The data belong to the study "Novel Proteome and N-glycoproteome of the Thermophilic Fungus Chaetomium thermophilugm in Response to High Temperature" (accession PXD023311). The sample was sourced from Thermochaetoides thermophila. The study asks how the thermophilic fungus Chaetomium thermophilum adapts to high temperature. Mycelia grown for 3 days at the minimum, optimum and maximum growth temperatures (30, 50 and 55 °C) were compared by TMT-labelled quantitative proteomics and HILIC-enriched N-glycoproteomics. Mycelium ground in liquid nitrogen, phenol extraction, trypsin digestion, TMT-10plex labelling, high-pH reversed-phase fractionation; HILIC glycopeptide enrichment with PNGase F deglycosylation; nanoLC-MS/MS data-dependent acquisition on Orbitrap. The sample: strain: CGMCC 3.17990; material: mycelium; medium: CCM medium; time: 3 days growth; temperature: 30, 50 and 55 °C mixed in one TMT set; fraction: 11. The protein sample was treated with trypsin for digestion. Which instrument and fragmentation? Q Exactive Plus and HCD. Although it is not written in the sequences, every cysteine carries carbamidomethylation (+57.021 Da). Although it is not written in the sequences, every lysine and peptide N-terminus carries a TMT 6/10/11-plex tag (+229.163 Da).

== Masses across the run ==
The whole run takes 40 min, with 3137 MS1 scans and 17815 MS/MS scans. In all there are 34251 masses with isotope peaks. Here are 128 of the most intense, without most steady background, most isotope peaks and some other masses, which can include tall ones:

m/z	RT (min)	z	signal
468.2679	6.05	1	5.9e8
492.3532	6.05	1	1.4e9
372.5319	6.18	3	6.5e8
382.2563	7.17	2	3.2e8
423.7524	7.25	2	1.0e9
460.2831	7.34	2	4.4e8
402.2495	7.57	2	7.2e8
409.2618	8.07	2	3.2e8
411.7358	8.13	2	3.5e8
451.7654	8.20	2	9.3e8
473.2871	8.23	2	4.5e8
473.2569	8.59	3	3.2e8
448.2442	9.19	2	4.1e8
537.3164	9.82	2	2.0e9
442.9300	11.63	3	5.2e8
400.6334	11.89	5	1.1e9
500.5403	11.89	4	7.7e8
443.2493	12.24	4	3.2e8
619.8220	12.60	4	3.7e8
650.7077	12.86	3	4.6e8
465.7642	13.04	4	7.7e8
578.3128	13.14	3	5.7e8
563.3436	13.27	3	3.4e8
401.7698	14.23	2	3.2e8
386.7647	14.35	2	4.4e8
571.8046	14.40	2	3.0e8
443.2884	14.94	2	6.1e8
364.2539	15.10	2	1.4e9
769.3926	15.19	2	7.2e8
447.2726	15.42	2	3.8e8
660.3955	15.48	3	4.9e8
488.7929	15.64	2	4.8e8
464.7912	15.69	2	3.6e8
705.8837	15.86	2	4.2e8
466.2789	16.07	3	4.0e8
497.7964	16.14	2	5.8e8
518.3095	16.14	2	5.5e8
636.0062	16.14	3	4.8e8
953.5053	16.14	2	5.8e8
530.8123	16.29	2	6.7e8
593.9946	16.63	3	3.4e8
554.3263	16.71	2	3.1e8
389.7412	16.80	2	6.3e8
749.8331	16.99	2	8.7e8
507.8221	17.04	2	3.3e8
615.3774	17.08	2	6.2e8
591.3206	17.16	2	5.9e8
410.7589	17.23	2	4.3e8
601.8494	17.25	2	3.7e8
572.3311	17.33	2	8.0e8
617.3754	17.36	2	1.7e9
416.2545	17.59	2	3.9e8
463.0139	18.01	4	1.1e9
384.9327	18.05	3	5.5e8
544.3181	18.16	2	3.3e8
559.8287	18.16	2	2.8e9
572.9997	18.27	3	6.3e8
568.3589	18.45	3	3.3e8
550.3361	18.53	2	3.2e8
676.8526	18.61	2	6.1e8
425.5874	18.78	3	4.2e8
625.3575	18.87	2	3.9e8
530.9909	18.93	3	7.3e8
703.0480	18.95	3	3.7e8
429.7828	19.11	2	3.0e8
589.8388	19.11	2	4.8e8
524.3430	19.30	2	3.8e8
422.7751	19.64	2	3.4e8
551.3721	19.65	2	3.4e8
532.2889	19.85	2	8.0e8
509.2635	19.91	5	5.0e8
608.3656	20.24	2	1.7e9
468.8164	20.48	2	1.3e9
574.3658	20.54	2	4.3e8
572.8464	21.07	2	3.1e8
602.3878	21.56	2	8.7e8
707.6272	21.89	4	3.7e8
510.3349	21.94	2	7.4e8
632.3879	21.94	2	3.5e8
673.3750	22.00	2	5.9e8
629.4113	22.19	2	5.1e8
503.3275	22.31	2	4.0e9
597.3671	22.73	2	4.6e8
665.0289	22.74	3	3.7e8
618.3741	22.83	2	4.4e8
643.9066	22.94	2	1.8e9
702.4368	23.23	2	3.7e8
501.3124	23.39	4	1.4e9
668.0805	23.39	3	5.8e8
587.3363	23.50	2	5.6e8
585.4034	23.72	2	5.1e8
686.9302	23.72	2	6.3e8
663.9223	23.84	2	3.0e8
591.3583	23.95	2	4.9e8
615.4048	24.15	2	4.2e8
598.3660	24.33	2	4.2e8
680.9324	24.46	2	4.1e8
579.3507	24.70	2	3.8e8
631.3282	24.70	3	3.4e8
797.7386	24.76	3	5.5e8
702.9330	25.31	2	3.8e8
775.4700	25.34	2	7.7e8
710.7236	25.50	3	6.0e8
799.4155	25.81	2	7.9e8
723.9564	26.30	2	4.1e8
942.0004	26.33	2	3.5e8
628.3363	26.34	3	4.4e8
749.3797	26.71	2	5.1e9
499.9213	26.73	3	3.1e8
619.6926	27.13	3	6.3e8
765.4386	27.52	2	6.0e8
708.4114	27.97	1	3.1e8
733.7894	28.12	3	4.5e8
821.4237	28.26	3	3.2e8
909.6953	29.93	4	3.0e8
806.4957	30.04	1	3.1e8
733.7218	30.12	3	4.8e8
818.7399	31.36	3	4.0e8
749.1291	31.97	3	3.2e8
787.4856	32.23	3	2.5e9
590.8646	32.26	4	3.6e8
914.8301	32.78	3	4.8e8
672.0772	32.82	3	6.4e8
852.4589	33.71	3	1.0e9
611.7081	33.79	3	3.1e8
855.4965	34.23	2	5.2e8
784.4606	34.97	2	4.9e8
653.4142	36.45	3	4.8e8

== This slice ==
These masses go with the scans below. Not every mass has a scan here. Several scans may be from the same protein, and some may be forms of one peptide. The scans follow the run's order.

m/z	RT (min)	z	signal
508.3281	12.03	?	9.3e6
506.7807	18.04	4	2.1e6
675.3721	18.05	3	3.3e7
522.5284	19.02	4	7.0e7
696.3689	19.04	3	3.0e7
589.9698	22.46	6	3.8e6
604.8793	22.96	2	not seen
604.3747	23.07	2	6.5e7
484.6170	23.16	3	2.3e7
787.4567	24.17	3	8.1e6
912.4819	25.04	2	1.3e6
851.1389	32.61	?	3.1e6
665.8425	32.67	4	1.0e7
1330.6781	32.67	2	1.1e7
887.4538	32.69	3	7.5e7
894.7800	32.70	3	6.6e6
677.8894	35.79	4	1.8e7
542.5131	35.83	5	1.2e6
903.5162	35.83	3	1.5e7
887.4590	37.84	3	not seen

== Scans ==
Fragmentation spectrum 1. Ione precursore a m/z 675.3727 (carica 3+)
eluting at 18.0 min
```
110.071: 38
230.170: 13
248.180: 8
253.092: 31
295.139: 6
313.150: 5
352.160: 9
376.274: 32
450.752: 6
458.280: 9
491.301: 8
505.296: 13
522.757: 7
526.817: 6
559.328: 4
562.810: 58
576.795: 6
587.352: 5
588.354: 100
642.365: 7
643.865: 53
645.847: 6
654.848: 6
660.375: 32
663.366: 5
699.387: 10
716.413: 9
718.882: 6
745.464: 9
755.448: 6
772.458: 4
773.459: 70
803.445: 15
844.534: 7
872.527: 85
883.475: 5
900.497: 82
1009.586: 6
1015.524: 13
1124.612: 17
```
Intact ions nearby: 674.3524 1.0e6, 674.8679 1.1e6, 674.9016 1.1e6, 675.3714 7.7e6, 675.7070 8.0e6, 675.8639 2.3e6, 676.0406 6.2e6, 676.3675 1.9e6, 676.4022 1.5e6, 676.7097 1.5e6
Candidate: LDTTLVHDPSQPDK
Match confidence: confident
Protein: Acetyl-CoA hydrolase (CTHT_0015140, G0S1X1, Chaetomium thermophilum)
Annotated peaks:
immonium H 110.071
tag ion 230.170
internal-HD 253.092
internal-PSQ-H2O 295.139
internal-PSQ 313.150
internal-VHD 352.160
y1 376.274
y6(2+) 450.752
b2 458.280
y2 491.301
b7(2+) 505.296
b3 559.328
b8(2+) 562.810
y8(2+) 576.795
y3 588.354
b4-H2O 642.365
b10-H2O(2+) 645.847
b10(2+) 654.848
b4 660.375
y4-NH3 699.387
y4 716.413
b11(2+) 718.882
a5 745.464
b5-H2O 755.448
b5 773.459
y5 803.445
a6 844.534
b6 872.527
y6-NH3 883.475
y6 900.497
b7 1009.586
y7 1015.524
b8 1124.612

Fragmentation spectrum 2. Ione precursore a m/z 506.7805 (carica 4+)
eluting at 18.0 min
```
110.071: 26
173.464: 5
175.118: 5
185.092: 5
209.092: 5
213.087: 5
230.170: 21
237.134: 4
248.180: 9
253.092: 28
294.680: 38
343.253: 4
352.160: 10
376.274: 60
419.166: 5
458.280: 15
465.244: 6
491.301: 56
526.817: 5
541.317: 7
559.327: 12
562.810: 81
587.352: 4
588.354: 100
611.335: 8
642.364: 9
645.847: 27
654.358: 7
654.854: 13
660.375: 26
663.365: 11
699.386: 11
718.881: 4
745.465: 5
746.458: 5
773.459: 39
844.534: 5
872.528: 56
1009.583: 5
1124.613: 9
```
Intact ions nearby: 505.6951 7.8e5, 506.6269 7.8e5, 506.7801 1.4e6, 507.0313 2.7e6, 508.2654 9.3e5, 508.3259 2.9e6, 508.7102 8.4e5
The same neutral mass as scan 1, at another charge and at about the same time. The peaks in common include scan 1's b7, b8, b8(2+), b10(2+), b11(2+), y1, y2 and y3.
Candidate: LDTTLVHDPSQPDK
Match confidence: confident
Protein: Acetyl-CoA hydrolase (CTHT_0015140, G0S1X1, Chaetomium thermophilum)
Annotated peaks:
immonium H 110.071
internal-PS 185.092
internal-DP 213.087
tag ion 230.170
internal-VH 237.134
internal-HD 253.092
y3(2+) 294.680
b1 343.253
internal-VHD 352.160
y1 376.274
b2 458.280
internal-LVHD 465.244
y2 491.301
b3-H2O 541.317
b3 559.327
b8(2+) 562.810
y3 588.354
b9(2+) 611.335
b4-H2O 642.364
b10-H2O(2+) 645.847
b10(2+) 654.854
b4 660.375
y4-NH3 699.386
b11(2+) 718.881
a5 745.465
b5 773.459
a6 844.534
b6 872.528
b7 1009.583
b8 1124.613

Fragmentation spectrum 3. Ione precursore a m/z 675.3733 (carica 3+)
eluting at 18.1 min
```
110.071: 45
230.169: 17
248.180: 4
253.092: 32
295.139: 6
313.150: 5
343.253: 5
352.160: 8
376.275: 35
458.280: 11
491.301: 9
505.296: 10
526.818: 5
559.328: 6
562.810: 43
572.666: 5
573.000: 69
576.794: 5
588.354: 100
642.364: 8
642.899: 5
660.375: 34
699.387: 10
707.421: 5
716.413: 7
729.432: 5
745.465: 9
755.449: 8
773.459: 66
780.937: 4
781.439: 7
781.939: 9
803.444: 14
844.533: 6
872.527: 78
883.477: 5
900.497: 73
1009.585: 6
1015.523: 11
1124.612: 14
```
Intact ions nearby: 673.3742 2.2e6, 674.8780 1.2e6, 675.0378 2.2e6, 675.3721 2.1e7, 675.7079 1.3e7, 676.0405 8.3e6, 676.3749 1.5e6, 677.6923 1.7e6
Same precursor as scan 1 and at about the same time. The peaks in common include scan 1's y1, y2, y3, y4, y5, y6, y7 and y8(2+).
Candidate: LDTTLVHDPSQPDK
Match confidence: confident
Protein: Acetyl-CoA hydrolase (CTHT_0015140, G0S1X1, Chaetomium thermophilum)
Annotated peaks:
immonium H 110.071
tag ion 230.169
internal-HD 253.092
internal-PSQ-H2O 295.139
internal-PSQ 313.150
b1 343.253
internal-VHD 352.160
y1 376.275
b2 458.280
y2 491.301
b7(2+) 505.296
b3 559.328
b8(2+) 562.810
y8(2+) 576.794
y3 588.354
b4-H2O 642.364
b4 660.375
y4-NH3 699.387
y4 716.413
a5 745.465
b5-H2O 755.449
b5 773.459
y5 803.444
a6 844.533
b6 872.527
y6-NH3 883.477
y6 900.497
b7 1009.585
y7 1015.523
b8 1124.612

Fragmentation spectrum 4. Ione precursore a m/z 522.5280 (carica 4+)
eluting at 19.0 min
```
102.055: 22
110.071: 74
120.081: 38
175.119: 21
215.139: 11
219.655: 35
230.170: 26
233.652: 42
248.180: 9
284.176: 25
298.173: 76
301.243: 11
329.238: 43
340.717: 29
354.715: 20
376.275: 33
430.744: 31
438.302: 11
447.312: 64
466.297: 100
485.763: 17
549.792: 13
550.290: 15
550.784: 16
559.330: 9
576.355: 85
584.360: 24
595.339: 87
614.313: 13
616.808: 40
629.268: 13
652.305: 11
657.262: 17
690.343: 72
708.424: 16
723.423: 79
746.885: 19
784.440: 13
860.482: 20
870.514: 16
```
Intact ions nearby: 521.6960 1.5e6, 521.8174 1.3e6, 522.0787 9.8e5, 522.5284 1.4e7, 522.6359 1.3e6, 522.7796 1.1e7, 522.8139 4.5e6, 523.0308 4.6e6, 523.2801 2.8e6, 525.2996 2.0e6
Candidate: VHEIFDQEHFEAK
Match confidence: confident
Protein: Adenylosuccinate synthetase (CTHT_0026290, G0S6I0, Chaetomium thermophilum)
Annotated peaks:
immonium E 102.055
immonium H 110.071
immonium F 120.081
tag ion 230.170
b2(2+) 233.652
b3(2+) 298.173
a1 301.243
b1 329.238
b4(2+) 354.715
y1 376.275
y5(2+) 430.744
a2 438.302
y2 447.312
b2 466.297
b6(2+) 485.763
b7(2+) 549.792
y7-H2O(2+) 550.290
y7-NH3(2+) 550.784
y3-NH3 559.330
y3 576.355
b3 595.339
b8(2+) 614.313
y8(2+) 616.808
y9(2+) 690.343
b4 708.424
y4 723.423
y10(2+) 746.885
y5 860.482

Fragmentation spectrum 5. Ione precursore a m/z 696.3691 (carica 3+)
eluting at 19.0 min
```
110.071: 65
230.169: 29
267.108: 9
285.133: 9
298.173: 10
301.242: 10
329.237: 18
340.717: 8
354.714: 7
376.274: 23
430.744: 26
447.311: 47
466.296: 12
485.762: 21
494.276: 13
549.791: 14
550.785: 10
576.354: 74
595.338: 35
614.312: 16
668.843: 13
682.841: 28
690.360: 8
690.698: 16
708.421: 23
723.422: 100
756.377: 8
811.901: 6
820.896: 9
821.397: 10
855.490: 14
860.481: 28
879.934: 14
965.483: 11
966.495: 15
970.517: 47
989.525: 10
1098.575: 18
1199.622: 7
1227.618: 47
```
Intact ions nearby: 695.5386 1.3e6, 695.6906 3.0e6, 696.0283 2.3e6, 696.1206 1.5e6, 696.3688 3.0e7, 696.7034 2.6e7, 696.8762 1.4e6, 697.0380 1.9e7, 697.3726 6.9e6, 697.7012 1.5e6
The same neutral mass as scan 4, at another charge and at about the same time. The peaks in common include that scan's b7(2+), b8(2+), y1, y2, y3, y4, y5 and y5(2+).
Candidate: VHEIFDQEHFEAK
Match confidence: confident
Protein: Adenylosuccinate synthetase (CTHT_0026290, G0S6I0, Chaetomium thermophilum)
Annotated peaks:
immonium H 110.071
tag ion 230.169
internal-HE 267.108
internal-HF 285.133
b3(2+) 298.173
a1 301.242
b1 329.237
b4(2+) 354.714
y1 376.274
y5(2+) 430.744
y2 447.311
b2 466.296
b6(2+) 485.762
b7(2+) 549.791
y7-NH3(2+) 550.785
y3 576.354
b3 595.338
b8(2+) 614.312
b9(2+) 682.841
precursor-H2O(3+) 690.360
precursor-NH3(3+) 690.698
b4 708.421
y4 723.422
b10(2+) 756.377
b11(2+) 820.896
b11(2+)+i 821.397
b5 855.490
y5 860.481
y12(2+) 879.934
b6 970.517
y6 989.525
b7 1098.575
a8 1199.622
b8 1227.618

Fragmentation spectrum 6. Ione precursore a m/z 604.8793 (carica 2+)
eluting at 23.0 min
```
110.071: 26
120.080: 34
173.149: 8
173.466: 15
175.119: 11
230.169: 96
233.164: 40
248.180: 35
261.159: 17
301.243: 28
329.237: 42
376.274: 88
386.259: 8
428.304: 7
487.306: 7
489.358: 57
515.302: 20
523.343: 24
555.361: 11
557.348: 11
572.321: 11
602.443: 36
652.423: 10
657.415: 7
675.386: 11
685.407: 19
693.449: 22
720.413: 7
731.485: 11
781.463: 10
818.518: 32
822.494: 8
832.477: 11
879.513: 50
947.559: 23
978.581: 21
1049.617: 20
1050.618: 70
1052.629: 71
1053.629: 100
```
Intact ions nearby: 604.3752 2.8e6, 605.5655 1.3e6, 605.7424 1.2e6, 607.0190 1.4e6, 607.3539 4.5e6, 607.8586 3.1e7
Candidate: VGEGIFK as its M+1 isotope
Match confidence: confident
Protein: Adenylosuccinate synthetase (CTHT_0026290, G0S6I0, Chaetomium thermophilum)
Annotated peaks:
immonium F 120.080
tag ion 230.169
a1 301.243
b1 329.237
y1 376.274
b2 386.259
a3 487.306
b3 515.302
y2 523.343
b4 572.321
a5 657.415
b5 685.407
y4 693.449
y5 822.494
b6 832.477
y6 879.513

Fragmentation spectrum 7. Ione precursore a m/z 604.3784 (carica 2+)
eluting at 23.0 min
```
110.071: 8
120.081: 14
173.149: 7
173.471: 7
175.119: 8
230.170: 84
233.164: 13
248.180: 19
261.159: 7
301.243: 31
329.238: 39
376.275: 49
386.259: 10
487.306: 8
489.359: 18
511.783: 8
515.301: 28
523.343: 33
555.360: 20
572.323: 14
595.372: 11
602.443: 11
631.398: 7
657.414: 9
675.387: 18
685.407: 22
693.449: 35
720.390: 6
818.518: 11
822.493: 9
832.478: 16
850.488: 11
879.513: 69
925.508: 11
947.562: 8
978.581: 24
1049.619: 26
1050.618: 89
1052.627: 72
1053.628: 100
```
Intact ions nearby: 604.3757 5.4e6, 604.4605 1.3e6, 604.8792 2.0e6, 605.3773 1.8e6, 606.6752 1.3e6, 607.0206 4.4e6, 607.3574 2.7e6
Candidate: VGEGIFK
Match confidence: probable
Protein: Adenylosuccinate synthetase (CTHT_0026290, G0S6I0, Chaetomium thermophilum)
Annotated peaks:
immonium F 120.081
tag ion 230.170
a1 301.243
b1 329.238
y1 376.275
b2 386.259
a3 487.306
b3 515.301
y2 523.343
b4 572.323
precursor-H2O(2+) 595.372
a5 657.414
b5 685.407
y4 693.449
y5 822.493
b6 832.478
y6 879.513

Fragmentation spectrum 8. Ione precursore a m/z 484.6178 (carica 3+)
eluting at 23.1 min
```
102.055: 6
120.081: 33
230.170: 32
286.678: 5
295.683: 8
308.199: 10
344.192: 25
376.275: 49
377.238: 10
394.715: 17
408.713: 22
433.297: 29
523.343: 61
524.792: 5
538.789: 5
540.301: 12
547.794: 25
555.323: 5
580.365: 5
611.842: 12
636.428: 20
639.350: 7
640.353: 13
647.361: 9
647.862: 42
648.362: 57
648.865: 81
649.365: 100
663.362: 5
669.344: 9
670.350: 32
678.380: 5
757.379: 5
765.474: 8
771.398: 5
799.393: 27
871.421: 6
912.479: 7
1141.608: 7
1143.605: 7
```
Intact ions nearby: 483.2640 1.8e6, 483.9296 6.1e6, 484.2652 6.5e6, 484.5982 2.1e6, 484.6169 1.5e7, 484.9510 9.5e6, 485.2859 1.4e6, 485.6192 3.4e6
Candidate: WRDELFK
Match confidence: confident
Protein: Acetyl-CoA hydrolase (CTHT_0015140, G0S1X1, Chaetomium thermophilum)
Annotated peaks:
immonium E 102.055
immonium F 120.081
tag ion 230.170
b2(2+) 286.678
b3(2+) 344.192
y1 376.275
b4(2+) 408.713
y2 523.343
b6(2+) 538.789
b2-NH3 555.323
y3 636.428
b3-NH3 670.350
y4 765.474
b4-NH3 799.393
b5-NH3 912.479

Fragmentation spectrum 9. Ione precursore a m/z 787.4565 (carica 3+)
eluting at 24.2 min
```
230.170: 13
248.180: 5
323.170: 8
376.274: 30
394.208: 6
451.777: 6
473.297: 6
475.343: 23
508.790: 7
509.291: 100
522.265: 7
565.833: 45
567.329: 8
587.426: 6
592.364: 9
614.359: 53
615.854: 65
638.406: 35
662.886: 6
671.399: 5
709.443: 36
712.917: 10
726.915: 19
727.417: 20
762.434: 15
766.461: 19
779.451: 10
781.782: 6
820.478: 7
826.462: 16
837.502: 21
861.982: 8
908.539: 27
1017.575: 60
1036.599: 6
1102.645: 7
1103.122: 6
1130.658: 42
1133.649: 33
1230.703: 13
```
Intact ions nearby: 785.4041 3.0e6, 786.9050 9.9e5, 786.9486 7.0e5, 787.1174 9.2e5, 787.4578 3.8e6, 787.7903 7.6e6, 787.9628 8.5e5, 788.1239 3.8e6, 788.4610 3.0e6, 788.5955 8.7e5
Candidate: KWEDLPPQAQAYVK
Match confidence: confident
Protein: Adenylosuccinate synthetase (CTHT_0026290, G0S6I0, Chaetomium thermophilum)
Annotated peaks:
tag ion 230.170
internal-PPQ 323.170
y1 376.274
internal-PPQA 394.208
b3(2+) 451.777
y2 475.343
b4(2+) 509.291
internal-PPQAQ 522.265
b5(2+) 565.833
y8(2+) 567.329
b1 587.426
b6(2+) 614.359
y9(2+) 615.854
y3 638.406
b7(2+) 662.886
y4 709.443
b8(2+) 726.915
b8(2+)+i 727.417
b9(2+) 762.434
precursor-NH3(3+) 781.782
y5-NH3 820.478
b10(2+) 826.462
y5 837.502
b11(2+) 861.982
y6 908.539
b4 1017.575
y7 1036.599
b5 1130.658
y8 1133.649
y9 1230.703

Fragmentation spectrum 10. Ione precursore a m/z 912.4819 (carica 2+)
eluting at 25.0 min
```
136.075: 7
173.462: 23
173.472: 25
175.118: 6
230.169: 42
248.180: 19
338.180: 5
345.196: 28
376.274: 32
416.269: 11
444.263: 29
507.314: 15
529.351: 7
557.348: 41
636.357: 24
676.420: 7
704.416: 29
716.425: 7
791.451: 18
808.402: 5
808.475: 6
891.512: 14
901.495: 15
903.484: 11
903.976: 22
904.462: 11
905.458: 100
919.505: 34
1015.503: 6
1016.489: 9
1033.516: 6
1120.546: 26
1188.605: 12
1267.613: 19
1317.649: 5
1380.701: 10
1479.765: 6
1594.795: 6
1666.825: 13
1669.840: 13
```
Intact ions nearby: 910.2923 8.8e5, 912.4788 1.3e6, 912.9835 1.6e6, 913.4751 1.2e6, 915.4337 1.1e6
Candidate: DVLFSQPGDEMK
Match confidence: confident
Protein: Uncharacterized protein (CTHT_0062920, G0SE92, Chaetomium thermophilum)
Annotated peaks:
tag ion 230.169
b1 345.196
y1 376.274
a2 416.269
b2 444.263
y2 507.314
a3 529.351
b3 557.348
y3 636.357
a4 676.420
b4 704.416
b5 791.451
y5 808.402
a6 891.512
b6-H2O 901.495
precursor-H2O(2+) 903.484
precursor-NH3(2+) 903.976
y6 905.458
b6 919.505
y7-H2O 1015.503
y7-NH3 1016.489
y7 1033.516
y8 1120.546
b9 1188.605
y9 1267.613
b10 1317.649
y10 1380.701
y11 1479.765

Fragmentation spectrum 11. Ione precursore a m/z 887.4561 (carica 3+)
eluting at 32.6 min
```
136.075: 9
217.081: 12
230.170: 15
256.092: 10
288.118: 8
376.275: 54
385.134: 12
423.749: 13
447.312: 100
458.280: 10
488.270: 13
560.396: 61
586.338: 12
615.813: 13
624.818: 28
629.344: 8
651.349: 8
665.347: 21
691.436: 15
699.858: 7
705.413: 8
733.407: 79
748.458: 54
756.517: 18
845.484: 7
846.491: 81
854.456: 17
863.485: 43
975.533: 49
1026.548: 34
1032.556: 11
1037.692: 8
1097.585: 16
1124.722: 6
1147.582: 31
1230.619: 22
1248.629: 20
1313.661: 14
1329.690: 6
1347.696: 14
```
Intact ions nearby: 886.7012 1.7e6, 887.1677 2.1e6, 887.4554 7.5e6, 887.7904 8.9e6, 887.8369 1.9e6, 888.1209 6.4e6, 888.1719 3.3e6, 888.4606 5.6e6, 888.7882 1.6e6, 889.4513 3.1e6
Candidate: LDAGFIEGDTVSEAYDGMIAK
Match confidence: confident
Protein: Acetyl-CoA hydrolase (CTHT_0015140, G0S1X1, Chaetomium thermophilum)
Annotated peaks:
immonium Y 136.075
internal-DT 217.081
tag ion 230.170
internal-SEA 288.118
y1 376.275
y2 447.312
b2 458.280
y3 560.396
b4 586.338
y4 691.436
a5 705.413
b5 733.407
y5 748.458
b6 846.491
y6 863.485
b7 975.533
y7 1026.548
b8 1032.556
y8 1097.585
b9 1147.582
b10-H2O 1230.619
b10 1248.629
y10 1313.661
b11-H2O 1329.690
b11 1347.696

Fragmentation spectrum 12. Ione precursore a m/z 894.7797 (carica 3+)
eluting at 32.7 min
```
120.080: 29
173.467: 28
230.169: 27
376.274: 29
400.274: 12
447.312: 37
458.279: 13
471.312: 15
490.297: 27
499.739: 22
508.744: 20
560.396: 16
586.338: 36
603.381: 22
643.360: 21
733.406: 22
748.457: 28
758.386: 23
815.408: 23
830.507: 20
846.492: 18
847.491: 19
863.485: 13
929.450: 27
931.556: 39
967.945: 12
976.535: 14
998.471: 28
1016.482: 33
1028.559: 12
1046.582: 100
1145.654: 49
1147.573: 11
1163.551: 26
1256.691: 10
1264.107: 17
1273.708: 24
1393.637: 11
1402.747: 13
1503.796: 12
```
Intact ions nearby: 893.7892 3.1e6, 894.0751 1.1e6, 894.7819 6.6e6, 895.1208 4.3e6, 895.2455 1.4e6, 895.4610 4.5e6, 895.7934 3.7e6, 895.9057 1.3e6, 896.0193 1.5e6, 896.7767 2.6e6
Relative to scan 11, this peptide measures about 21.97 Da heavier. Shared peaks include scan 11's b5, b6, b9, y1, y2, y3, y5 and y6.
Candidate: LDAGFIEGDTVSEAYDGMIAK + a sodium ion in place of a proton (+21.982 Da) (site open)
Match confidence: probable
Protein: Acetyl-CoA hydrolase (CTHT_0015140, G0S1X1, Chaetomium thermophilum)
Annotated peaks:
immonium F 120.080
tag ion 230.169
y1 376.274
y2 447.312
b2 458.279
y3 560.396
b4 586.338
b5 733.406
y5 748.457
b6 846.492
b6+i 847.491
y6 863.485
b9 1147.573

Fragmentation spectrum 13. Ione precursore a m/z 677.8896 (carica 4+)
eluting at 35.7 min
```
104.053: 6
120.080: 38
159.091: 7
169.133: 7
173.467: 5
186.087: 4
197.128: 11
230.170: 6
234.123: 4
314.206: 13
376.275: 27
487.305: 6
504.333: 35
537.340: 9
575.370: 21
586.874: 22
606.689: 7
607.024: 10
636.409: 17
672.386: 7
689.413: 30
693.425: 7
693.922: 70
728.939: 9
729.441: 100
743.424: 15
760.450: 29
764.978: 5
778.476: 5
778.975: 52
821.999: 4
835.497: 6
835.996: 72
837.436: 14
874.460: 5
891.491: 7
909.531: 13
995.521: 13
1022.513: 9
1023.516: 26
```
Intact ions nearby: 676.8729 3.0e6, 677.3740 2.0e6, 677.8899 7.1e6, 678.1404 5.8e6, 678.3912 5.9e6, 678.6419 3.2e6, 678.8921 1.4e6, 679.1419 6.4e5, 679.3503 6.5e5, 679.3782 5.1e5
Candidate: KLPEFVVDAVNFMANAQK
Match confidence: confident
Protein: Adenylosuccinate synthetase (CTHT_0026290, G0S6I0, Chaetomium thermophilum)
Annotated peaks:
immonium M 104.053
immonium F 120.080
internal-AN 186.087
tag ion 230.170
y1 376.275
y2-NH3 487.305
y2 504.333
b5(2+) 537.340
y3 575.370
b6(2+) 586.874
b7(2+) 636.409
y4-NH3 672.386
y4 689.413
b8(2+) 693.922
b9(2+) 729.441
y5-NH3 743.424
y5 760.450
b10(2+) 778.975
b11(2+) 835.996
y6-NH3 874.460
y6 891.491
b12(2+) 909.531

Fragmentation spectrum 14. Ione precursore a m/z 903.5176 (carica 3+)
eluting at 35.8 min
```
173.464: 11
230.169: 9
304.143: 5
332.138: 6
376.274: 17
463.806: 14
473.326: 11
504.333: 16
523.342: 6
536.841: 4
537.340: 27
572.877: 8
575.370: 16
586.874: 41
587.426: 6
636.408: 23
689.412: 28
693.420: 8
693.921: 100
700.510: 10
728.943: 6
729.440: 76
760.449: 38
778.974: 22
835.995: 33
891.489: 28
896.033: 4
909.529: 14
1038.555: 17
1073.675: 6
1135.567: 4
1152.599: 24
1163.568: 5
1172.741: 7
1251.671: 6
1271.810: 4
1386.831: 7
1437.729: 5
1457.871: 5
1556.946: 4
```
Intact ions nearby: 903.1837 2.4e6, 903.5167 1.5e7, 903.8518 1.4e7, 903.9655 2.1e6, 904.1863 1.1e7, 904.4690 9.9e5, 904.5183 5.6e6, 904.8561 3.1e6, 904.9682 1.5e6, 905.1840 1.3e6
The same neutral mass as scan 13, in a different charge state and at about the same time. Shared peaks include that scan's b11(2+), b12(2+), y1, y2, y3, y4, y5 and y6.
Candidate: KLPEFVVDAVNFMANAQK
Match confidence: confident
Protein: Adenylosuccinate synthetase (CTHT_0026290, G0S6I0, Chaetomium thermophilum)
Annotated peaks:
tag ion 230.169
y1 376.274
b4(2+) 463.806
y2 504.333
b5(2+) 537.340
y3 575.370
b6(2+) 586.874
b1 587.426
b7(2+) 636.408
y4 689.412
b8(2+) 693.921
b2 700.510
b9(2+) 729.440
y5 760.449
b10(2+) 778.974
b11(2+) 835.995
y6 891.489
b12(2+) 909.529
y7 1038.555
b5 1073.675
y8-NH3 1135.567
y8 1152.599
b6 1172.741
y9 1251.671
b7 1271.810
b8 1386.831
y11 1437.729
b9 1457.871
b10 1556.946

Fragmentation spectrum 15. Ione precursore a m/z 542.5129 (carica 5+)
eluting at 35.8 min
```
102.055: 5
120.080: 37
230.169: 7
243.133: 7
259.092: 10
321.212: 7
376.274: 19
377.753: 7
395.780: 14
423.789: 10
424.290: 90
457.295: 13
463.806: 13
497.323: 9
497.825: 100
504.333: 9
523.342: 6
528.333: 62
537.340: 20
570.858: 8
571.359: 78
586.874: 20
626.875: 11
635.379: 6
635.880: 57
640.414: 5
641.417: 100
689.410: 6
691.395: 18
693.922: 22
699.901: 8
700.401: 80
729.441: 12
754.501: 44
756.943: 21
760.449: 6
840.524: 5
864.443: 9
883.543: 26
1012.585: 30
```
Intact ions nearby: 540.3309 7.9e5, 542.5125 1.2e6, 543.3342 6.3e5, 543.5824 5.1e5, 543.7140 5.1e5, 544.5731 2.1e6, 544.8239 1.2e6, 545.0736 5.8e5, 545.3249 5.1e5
The same neutral mass as scan 13, at another charge and at about the same time. Shared peaks include that scan's b5(2+), b6(2+), b8(2+), b9(2+), y1, y2, y4 and y5.
Candidate: KLPEFVVDAVNFMANAQK
Match confidence: confident
Protein: Adenylosuccinate synthetase (CTHT_0026290, G0S6I0, Chaetomium thermophilum)
Annotated peaks:
immonium E 102.055
immonium F 120.080
tag ion 230.169
y1 376.274
b4(2+) 463.806
y2 504.333
b5-H2O(2+) 528.333
b5(2+) 537.340
b6(2+) 586.874
y4 689.410
b8(2+) 693.922
b9(2+) 729.441
y5 760.449

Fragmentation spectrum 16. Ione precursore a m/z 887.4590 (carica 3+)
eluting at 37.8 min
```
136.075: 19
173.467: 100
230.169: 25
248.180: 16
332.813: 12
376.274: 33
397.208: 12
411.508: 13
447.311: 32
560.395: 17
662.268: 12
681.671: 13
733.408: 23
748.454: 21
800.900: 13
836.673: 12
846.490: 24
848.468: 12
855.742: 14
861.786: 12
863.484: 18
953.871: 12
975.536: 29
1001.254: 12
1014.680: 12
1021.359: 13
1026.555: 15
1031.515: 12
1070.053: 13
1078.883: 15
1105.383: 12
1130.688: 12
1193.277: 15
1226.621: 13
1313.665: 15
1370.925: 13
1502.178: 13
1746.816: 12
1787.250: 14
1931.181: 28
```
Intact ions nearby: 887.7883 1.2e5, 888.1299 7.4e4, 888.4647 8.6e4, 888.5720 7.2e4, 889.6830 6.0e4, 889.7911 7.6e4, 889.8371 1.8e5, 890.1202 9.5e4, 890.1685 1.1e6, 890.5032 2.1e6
Same precursor as scan 11, but 5 min later. Shared peaks include that scan's b7, y1, y2, y3, y5, y6, y7 and y10.
Candidate: LDAGFIEGDTVSEAYDGMIAK
Match confidence: probable
Protein: Acetyl-CoA hydrolase (CTHT_0015140, G0S1X1, Chaetomium thermophilum)
Annotated peaks:
immonium Y 136.075
tag ion 230.169
y1 376.274
y2 447.311
y3 560.395
b5 733.408
y5 748.454
b6 846.490
y6 863.484
b7 975.536
y7 1026.555
y9 1226.621
y10 1313.665

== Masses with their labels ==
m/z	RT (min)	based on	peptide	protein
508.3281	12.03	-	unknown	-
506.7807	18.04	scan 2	LDTTLVHDPSQPDK	Acetyl-CoA hydrolase (G0S1X1)
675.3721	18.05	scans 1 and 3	LDTTLVHDPSQPDK	Acetyl-CoA hydrolase (G0S1X1)
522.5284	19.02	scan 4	VHEIFDQEHFEAK	Adenylosuccinate synthetase (G0S6I0)
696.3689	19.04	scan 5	VHEIFDQEHFEAK	Adenylosuccinate synthetase (G0S6I0)
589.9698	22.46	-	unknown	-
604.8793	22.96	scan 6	VGEGIFK as its M+1 isotope	Adenylosuccinate synthetase (G0S6I0)
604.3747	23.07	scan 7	VGEGIFK	Adenylosuccinate synthetase (G0S6I0)
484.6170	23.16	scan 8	WRDELFK	Acetyl-CoA hydrolase (G0S1X1)
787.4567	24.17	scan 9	KWEDLPPQAQAYVK	Adenylosuccinate synthetase (G0S6I0)
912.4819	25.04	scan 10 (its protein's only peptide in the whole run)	DVLFSQPGDEMK	Uncharacterized protein (G0SE92) (rests on one peptide)
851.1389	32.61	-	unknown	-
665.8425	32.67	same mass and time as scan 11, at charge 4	LDAGFIEGDTVSEAYDGMIAK	Acetyl-CoA hydrolase (G0S1X1)
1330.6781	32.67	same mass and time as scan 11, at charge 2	LDAGFIEGDTVSEAYDGMIAK	Acetyl-CoA hydrolase (G0S1X1)
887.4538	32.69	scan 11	LDAGFIEGDTVSEAYDGMIAK	Acetyl-CoA hydrolase (G0S1X1)
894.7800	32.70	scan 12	LDAGFIEGDTVSEAYDGMIAK with a sodium ion in place of a proton (+21.982 Da) (unlocalised)	Acetyl-CoA hydrolase (G0S1X1)
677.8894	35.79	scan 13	KLPEFVVDAVNFMANAQK	Adenylosuccinate synthetase (G0S6I0)
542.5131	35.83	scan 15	KLPEFVVDAVNFMANAQK	Adenylosuccinate synthetase (G0S6I0)
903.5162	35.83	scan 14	KLPEFVVDAVNFMANAQK	Adenylosuccinate synthetase (G0S6I0)
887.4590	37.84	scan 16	LDAGFIEGDTVSEAYDGMIAK	Acetyl-CoA hydrolase (G0S1X1)

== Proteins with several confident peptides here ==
- Scans 1, 2, 3, 8, 11, 12 and 16: 3 peptides of Acetyl-CoA hydrolase (CTHT_0015140, G0S1X1, Chaetomium thermophilum). These scans cover residues 1069-1089, 1145-1151 and 1274-1287 of its 1587 residues.
- Scans 4, 5, 6, 7, 9, 13, 14 and 15: 4 peptides of Adenylosuccinate synthetase (CTHT_0026290, G0S6I0, Chaetomium thermophilum). These scans cover residues 148-160, 193-210, 270-276 and 385-398 of its 423 residues.